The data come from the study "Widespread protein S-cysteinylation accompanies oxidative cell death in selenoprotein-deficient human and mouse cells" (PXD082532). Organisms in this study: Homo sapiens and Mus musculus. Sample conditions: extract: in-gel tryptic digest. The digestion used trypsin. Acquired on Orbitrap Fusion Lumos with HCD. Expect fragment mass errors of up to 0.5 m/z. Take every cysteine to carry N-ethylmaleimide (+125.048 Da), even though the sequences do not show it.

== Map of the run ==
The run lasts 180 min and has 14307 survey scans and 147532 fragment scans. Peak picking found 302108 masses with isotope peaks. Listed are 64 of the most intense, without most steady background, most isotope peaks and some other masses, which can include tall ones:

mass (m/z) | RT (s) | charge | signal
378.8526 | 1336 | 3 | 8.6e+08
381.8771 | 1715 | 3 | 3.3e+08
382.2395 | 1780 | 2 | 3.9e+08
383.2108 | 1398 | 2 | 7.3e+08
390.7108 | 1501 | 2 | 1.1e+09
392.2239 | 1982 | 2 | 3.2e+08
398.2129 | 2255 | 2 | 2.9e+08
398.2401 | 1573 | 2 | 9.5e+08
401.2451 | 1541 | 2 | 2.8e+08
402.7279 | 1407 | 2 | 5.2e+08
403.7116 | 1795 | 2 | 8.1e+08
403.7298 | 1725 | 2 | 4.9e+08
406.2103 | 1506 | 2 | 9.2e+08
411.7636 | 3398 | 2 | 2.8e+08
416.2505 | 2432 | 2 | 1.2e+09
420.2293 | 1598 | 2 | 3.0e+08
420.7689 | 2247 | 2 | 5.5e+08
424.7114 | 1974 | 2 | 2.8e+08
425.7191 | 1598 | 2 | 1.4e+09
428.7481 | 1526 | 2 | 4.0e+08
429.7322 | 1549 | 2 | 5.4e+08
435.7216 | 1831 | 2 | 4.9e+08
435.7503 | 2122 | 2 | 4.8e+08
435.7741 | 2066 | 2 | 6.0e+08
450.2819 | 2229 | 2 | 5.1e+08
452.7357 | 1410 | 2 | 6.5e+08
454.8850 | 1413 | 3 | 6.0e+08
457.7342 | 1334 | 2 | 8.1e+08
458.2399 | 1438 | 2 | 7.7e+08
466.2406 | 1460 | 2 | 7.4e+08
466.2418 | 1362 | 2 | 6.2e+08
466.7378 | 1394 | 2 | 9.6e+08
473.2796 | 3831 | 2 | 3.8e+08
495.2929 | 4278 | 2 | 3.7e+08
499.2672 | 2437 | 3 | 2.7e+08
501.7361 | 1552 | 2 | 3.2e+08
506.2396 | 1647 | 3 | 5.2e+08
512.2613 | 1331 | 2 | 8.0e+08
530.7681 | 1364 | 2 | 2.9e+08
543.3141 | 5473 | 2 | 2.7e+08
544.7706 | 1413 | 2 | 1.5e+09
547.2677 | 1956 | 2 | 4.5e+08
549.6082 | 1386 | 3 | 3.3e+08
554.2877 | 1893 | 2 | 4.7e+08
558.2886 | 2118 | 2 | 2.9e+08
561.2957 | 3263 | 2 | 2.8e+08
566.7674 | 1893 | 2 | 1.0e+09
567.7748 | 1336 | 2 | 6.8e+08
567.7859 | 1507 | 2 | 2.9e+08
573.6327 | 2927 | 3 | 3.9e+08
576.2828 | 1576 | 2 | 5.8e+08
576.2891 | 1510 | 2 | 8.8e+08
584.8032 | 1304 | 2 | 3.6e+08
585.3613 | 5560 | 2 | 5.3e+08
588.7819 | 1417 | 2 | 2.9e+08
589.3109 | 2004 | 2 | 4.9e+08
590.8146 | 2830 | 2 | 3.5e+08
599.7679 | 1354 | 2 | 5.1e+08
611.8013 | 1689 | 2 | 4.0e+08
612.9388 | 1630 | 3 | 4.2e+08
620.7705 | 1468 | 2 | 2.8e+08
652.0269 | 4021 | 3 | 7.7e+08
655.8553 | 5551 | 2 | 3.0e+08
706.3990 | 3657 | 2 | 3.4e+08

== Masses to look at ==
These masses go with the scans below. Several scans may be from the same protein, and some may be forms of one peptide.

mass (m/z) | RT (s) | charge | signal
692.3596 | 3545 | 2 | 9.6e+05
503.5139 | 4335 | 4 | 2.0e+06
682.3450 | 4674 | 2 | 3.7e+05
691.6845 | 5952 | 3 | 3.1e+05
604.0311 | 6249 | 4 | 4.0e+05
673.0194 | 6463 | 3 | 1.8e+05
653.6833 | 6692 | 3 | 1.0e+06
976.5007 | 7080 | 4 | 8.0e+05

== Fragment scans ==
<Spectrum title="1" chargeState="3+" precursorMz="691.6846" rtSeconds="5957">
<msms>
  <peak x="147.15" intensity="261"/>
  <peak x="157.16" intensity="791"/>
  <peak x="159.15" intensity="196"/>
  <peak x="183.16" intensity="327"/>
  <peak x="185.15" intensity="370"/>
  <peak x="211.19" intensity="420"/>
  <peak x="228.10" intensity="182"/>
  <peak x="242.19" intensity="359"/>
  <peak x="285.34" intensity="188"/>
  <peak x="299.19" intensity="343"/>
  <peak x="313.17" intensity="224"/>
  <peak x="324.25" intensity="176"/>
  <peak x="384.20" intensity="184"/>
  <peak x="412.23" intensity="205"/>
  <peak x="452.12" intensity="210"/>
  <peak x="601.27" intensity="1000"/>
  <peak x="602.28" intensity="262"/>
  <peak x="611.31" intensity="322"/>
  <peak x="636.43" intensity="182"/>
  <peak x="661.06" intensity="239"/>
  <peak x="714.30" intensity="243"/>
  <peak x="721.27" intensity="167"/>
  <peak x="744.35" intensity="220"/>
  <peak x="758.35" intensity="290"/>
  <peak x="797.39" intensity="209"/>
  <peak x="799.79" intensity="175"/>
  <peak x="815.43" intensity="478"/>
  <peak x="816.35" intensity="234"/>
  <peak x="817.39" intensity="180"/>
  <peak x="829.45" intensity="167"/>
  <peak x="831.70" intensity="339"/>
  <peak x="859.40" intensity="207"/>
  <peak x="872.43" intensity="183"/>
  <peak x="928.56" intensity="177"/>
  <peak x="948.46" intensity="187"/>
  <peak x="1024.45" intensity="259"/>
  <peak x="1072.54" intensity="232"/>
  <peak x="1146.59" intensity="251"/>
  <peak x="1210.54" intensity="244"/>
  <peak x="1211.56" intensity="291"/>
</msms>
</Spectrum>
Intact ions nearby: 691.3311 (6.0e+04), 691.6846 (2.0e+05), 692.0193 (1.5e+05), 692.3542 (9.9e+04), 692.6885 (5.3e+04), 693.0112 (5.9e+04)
Plausible peptides:
  AIGAVPLIQGEYM[Oxidation]IPCEK (99%)
Ions assigned: y1 = 147.15; y4 = 601.27; y5 = 714.30; y7 = 1024.45; y9 = 1210.54; y13^2 = 831.70; b2 = 185.15; b3 = 242.19; b4 = 313.17; b5 = 412.23; a2 = 157.16; y4 13C = 602.28

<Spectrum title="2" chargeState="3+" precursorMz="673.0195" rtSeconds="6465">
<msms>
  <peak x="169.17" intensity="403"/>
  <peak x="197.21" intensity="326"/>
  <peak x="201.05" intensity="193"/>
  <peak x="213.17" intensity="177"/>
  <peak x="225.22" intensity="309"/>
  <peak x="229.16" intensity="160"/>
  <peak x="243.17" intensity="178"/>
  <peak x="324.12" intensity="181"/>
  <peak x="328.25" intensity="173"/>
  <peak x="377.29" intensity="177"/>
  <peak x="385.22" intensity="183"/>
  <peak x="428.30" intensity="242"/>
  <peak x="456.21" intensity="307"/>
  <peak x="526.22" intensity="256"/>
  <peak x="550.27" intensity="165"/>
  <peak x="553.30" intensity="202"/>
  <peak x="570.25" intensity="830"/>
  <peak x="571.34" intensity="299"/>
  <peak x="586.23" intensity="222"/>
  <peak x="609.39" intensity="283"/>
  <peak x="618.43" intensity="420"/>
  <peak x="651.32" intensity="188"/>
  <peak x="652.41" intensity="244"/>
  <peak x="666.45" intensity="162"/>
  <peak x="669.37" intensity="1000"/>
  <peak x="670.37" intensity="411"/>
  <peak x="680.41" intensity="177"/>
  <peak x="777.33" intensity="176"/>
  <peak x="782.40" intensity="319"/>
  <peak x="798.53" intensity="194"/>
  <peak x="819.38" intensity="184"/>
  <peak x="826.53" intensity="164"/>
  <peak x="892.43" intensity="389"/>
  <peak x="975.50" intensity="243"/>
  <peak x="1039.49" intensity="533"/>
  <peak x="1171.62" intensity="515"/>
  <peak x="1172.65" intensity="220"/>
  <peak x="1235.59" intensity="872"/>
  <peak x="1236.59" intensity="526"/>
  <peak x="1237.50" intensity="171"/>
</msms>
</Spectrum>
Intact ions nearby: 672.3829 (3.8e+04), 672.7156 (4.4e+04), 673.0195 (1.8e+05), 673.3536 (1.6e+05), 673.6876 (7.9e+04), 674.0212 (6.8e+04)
Plausible peptides:
  [Acetyl]-ISVNNVLPVFDNLM[Oxidation]QQK (75%)
Ions assigned: y4 = 550.27; y6 = 777.33; y7 = 892.43; y8 = 1039.49; y10 = 1235.59; y10^2 = 618.43; b2 = 243.17; b4 = 456.21; b5 = 570.25; b6 = 669.37; b7 = 782.40; y3-18 = 385.22; y10-18^2 = 609.39; b3-18 = 324.12; b5-17 = 553.30; b6-18 = 651.32; b6-17 = 652.41; a4 = 428.30; b5 13C = 571.34; b6 13C = 670.37; y10 13C = 1236.59

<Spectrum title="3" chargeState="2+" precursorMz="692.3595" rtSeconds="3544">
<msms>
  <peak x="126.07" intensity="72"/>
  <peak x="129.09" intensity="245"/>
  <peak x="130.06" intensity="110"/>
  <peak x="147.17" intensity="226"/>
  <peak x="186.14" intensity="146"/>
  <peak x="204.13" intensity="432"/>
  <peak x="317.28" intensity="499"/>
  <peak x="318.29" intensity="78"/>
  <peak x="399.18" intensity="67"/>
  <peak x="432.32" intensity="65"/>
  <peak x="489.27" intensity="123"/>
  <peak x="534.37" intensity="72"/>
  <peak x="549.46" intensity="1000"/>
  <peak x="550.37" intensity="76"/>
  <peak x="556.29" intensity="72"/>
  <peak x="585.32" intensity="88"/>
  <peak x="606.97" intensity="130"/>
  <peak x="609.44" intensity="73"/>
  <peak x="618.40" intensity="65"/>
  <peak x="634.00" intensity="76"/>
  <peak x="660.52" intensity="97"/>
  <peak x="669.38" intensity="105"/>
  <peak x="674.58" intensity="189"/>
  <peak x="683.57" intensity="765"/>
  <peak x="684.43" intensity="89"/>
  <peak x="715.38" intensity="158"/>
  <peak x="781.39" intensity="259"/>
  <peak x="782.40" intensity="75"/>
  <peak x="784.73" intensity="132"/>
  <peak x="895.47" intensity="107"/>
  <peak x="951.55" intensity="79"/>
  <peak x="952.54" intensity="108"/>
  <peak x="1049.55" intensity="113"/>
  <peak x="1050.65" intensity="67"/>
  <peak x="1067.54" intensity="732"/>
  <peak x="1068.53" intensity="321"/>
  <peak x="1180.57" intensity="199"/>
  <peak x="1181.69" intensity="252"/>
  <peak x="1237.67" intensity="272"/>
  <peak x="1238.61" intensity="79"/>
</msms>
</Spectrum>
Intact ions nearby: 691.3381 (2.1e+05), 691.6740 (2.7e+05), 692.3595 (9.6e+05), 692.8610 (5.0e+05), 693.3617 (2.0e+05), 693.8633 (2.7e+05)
Plausible peptides:
  [Acetyl]-EDLRLPEGDLGK (60%)
Ions assigned: y1 = 147.17; y2 = 204.13; y3 = 317.28; y4 = 432.32; y5 = 489.27; y6 = 618.40; y7 = 715.38; y10^2 = 549.46; y11^2 = 606.97; b4 = 556.29; b5 = 669.38; b7 = 895.47; b8 = 952.54; b9 = 1067.54; b9^2 = 534.37; b10 = 1180.57; b11 = 1237.67; y1-18 = 129.09; y2-18 = 186.14; b9-18 = 1049.55; p-18^2 = 683.57; b9-18 13C = 1050.65; b9 13C = 1068.53; b11 13C = 1238.61

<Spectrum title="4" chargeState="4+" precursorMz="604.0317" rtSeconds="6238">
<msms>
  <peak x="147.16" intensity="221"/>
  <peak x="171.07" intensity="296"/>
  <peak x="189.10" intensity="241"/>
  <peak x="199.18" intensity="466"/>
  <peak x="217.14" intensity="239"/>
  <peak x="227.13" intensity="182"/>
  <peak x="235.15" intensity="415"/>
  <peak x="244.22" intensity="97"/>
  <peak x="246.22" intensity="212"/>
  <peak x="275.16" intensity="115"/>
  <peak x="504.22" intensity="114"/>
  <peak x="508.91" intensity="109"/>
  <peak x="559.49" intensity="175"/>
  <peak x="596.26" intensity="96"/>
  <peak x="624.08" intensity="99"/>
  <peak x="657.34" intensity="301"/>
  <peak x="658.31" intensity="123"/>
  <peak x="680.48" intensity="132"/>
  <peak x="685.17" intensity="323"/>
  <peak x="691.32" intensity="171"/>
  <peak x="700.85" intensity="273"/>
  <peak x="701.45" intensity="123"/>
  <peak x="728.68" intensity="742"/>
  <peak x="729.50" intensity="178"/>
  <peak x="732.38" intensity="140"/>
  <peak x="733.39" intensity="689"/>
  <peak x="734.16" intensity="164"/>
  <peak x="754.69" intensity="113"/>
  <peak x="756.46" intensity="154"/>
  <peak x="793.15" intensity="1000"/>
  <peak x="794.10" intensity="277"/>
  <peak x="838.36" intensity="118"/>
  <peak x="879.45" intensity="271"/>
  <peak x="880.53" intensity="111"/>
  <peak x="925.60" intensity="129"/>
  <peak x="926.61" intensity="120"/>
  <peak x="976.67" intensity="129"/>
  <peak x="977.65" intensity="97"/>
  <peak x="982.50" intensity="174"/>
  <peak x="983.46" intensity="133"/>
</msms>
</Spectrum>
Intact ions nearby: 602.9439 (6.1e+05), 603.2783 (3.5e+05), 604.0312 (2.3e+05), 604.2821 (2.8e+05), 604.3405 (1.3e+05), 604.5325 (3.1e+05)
Plausible peptides:
  TDPHLCDFLETHFLDEEVK (99%)
Ions assigned: y1 = 147.16; y2 = 246.22; y4 = 504.22; y6 = 732.38; y7 = 879.45; y8^2 = 508.91; y9^2 = 559.49; y10^2 = 624.08; y11^2 = 680.48; y14^2 = 925.60; y16^3 = 700.85; y17^3 = 733.39; b2 = 217.14; b18^3 = 756.46; b2-18 = 199.18; a2 = 189.10; y7 13C = 880.53

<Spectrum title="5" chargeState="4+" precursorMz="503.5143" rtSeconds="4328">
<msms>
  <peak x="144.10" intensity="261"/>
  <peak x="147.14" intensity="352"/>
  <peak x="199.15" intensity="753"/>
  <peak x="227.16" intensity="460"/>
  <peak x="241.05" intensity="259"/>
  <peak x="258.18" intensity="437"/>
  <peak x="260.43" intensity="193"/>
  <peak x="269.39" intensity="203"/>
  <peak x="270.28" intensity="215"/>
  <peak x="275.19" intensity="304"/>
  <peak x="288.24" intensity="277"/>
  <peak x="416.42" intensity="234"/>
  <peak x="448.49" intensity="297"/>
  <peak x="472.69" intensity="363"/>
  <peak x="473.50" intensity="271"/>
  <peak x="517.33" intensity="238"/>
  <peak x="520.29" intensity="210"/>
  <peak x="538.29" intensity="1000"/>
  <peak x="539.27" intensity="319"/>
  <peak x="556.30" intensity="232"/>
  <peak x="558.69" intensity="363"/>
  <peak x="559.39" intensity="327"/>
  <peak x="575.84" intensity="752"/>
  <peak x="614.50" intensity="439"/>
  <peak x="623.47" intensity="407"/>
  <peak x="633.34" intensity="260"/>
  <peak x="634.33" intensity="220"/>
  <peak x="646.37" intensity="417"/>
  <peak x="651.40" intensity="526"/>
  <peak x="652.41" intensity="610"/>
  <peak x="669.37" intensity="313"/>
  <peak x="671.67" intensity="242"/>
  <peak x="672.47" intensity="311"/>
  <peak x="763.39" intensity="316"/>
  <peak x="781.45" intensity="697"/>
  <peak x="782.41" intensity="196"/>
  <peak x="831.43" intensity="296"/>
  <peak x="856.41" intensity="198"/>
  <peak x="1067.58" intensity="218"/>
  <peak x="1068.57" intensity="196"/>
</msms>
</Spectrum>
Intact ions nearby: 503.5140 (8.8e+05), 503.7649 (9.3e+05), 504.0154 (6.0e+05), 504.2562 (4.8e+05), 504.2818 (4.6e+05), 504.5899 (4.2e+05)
Plausible peptides:
  [Acetyl]-EDLRLPEGDLGKEIEQK (75%)
Ions assigned: y1 = 147.14; y2 = 275.19; y4 = 517.33; y5 = 646.37; y7 = 831.43; y7^2 = 416.42; y8^2 = 472.69; y10^2 = 558.69; y11^2 = 623.47; y12^2 = 671.67; y15^3 = 575.84; b4 = 556.30; b5 = 669.37; b9 = 1067.58; y2-17 = 258.18; b5-18 = 651.40; a1 = 144.10; b7^2 or y12^3 = 448.49; b4-18 or y14^3 = 538.29

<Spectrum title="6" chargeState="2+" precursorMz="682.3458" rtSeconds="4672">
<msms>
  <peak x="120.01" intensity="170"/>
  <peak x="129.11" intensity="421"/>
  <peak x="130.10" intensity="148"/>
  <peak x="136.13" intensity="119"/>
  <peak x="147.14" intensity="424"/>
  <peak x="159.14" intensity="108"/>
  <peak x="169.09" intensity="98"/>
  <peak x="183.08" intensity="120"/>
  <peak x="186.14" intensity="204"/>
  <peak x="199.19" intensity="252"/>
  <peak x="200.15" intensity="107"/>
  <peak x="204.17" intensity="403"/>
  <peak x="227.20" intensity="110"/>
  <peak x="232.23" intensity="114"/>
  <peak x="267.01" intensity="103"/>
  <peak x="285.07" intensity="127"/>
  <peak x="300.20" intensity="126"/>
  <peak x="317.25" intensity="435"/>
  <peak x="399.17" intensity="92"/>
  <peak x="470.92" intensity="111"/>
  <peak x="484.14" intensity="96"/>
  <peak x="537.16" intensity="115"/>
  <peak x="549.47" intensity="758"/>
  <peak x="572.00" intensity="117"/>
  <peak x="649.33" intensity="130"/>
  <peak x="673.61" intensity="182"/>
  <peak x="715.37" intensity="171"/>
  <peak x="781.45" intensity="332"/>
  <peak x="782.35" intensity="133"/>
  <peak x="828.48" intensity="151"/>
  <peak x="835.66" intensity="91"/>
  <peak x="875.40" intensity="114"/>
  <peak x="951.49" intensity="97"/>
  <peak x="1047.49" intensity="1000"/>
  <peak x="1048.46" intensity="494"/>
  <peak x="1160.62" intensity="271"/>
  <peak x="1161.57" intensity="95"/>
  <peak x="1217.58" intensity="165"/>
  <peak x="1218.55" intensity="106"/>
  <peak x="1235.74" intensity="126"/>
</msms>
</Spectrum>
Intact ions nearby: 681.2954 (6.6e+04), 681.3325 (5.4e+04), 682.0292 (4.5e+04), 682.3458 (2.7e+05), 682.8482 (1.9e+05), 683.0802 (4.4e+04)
Plausible peptides:
  EDLRLPEGDLGK with a sodium ion in place of a proton (+21.982 Da) (unlocalised) (90%)
Ions assigned: y1 = 147.14; y2 = 204.17; y3 = 317.25; y7 = 715.37; y8 = 828.48; y10^2 = 549.47; b2 = 267.01; b5 = 649.33; b7 = 875.40; b9 = 1047.49; b10 = 1160.62; b11 = 1217.58; y1-18 = 129.11; y2-18 = 186.14; y3-17 = 300.20; p-18^2 = 673.61; b9 13C = 1048.46; b10 13C = 1161.57; b11 13C = 1218.55

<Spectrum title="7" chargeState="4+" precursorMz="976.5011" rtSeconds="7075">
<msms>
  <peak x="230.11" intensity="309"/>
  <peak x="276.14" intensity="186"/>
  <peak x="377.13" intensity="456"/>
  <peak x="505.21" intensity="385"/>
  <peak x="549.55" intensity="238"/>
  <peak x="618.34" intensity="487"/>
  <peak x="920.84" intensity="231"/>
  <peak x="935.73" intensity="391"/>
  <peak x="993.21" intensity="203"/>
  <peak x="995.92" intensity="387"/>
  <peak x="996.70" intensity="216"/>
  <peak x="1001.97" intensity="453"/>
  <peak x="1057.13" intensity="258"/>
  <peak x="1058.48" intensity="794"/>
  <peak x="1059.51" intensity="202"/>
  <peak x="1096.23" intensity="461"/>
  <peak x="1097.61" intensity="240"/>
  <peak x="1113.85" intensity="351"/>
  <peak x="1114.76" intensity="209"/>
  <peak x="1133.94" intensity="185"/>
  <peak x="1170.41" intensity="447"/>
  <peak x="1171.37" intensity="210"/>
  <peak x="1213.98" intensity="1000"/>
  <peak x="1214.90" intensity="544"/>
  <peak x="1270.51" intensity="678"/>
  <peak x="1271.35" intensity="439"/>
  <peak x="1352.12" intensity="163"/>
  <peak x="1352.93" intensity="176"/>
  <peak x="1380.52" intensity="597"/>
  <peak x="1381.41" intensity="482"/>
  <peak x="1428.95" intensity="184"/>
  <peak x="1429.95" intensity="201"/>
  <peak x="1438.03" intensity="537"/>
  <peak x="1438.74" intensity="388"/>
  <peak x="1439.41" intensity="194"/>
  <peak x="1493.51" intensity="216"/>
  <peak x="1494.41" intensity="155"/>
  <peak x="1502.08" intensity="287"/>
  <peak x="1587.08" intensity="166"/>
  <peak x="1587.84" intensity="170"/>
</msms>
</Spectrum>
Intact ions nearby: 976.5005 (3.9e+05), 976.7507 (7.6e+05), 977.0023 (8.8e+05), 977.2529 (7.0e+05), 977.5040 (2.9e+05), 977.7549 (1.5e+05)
Plausible peptides:
  NDFQLIGIQDGYLSLLQDSGEVREDLRLPEGDLGK (99%)
Ions assigned: y10 = 1097.61; y10^2 = 549.55; y17^2 = 935.73; y18^2 = 993.21; y19^2 = 1057.13; y20^2 = 1113.85; y21^2 = 1170.41; y22^2 = 1213.98; y23^2 = 1270.51; y24^2 = 1352.12; y25^2 = 1380.52; y25^3 = 920.84; y26^2 = 1438.03; y27^2 = 1502.08; y29^2 = 1587.08; y29^3 = 1058.48; y31^3 = 1133.94; b2 = 230.11; b3 = 377.13; b4 = 505.21; y26-18^2 = 1428.95; y6 or b5 = 618.34; y30^3 or b29^3 = 1096.23

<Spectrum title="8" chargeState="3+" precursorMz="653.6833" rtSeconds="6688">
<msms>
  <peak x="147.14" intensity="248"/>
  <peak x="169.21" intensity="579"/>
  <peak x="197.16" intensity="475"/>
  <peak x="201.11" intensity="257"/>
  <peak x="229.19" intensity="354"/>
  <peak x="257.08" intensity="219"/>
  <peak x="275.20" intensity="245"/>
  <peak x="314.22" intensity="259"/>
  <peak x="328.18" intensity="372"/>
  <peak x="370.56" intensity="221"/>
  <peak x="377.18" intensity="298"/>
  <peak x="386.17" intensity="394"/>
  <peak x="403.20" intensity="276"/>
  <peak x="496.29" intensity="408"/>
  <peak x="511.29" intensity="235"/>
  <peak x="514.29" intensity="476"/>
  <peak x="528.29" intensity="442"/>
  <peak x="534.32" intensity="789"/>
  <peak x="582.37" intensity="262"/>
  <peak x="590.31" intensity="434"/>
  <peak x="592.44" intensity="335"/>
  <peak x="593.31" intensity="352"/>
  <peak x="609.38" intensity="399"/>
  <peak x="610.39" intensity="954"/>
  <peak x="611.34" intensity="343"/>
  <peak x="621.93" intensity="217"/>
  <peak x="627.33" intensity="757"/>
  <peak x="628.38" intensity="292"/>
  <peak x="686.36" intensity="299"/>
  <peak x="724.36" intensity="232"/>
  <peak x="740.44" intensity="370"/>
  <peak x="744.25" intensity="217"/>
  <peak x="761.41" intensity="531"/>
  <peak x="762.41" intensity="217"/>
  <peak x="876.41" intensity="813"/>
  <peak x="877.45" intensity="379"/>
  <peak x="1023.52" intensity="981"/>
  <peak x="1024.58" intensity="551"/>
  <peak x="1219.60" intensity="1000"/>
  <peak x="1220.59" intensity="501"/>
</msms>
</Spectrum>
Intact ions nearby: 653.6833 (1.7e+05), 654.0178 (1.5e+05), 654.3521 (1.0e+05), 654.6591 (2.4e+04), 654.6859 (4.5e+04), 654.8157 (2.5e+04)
Plausible peptides:
  ISVNNVLPVFDNLMQQK (99%)
Ions assigned: y1 = 147.14; y2 = 275.20; y3 = 403.20; y4 = 534.32; y6 = 761.41; y7 = 876.41; y8 = 1023.52; y10 = 1219.60; y10^2 = 610.39; b2 = 201.11; b5 = 528.29; b6 = 627.33; b6^2 = 314.22; b7 = 740.44; y2-18 = 257.08; b5-17 = 511.29; b6-18 = 609.38; b6 13C = 628.38; y6 13C = 762.41; y7 13C = 877.45; y8 13C = 1024.58; y10 13C = 1220.59

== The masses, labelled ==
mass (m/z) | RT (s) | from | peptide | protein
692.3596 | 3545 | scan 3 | [Acetyl]-EDLRLPEGDLGK (uncertain) | EIF5A (or a close relative), if the peptide is right
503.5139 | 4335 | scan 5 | [Acetyl]-EDLRLPEGDLGKEIEQK (uncertain) | EIF5A (or a close relative), if the peptide is right
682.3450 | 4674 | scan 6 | EDLRLPEGDLGK and a sodium ion in place of a proton (+21.982 Da), position not fixed by the fragments | EIF5A (or a close relative)
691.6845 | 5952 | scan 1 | AIGAVPLIQGEYM[Oxidation]IPCEK | CTSD
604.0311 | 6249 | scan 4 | TDPHLCDFLETHFLDEEVK | FTL
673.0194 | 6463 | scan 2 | [Acetyl]-ISVNNVLPVFDNLM[Oxidation]QQK (uncertain) | CTSD, if the peptide is right
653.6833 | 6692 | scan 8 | ISVNNVLPVFDNLMQQK | CTSD
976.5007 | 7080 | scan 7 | NDFQLIGIQDGYLSLLQDSGEVREDLRLPEGDLGK | EIF5A

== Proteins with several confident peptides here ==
- Scans 1 and 8: 2 peptides of Cathepsin D (CTSD, P07339, Homo sapiens). These scans cover residues 206-222 and 314-331 of its 412 residues. Scan 2 may belong here too.
- Scans 6 and 7: 2 peptides of Eukaryotic translation initiation factor 5A-1 (EIF5A, P63241, Homo sapiens). These scans cover residues 87-121 of its 154 residues. 1 of the peptides could also come from a close relative. Scans 3 and 5 may belong here too.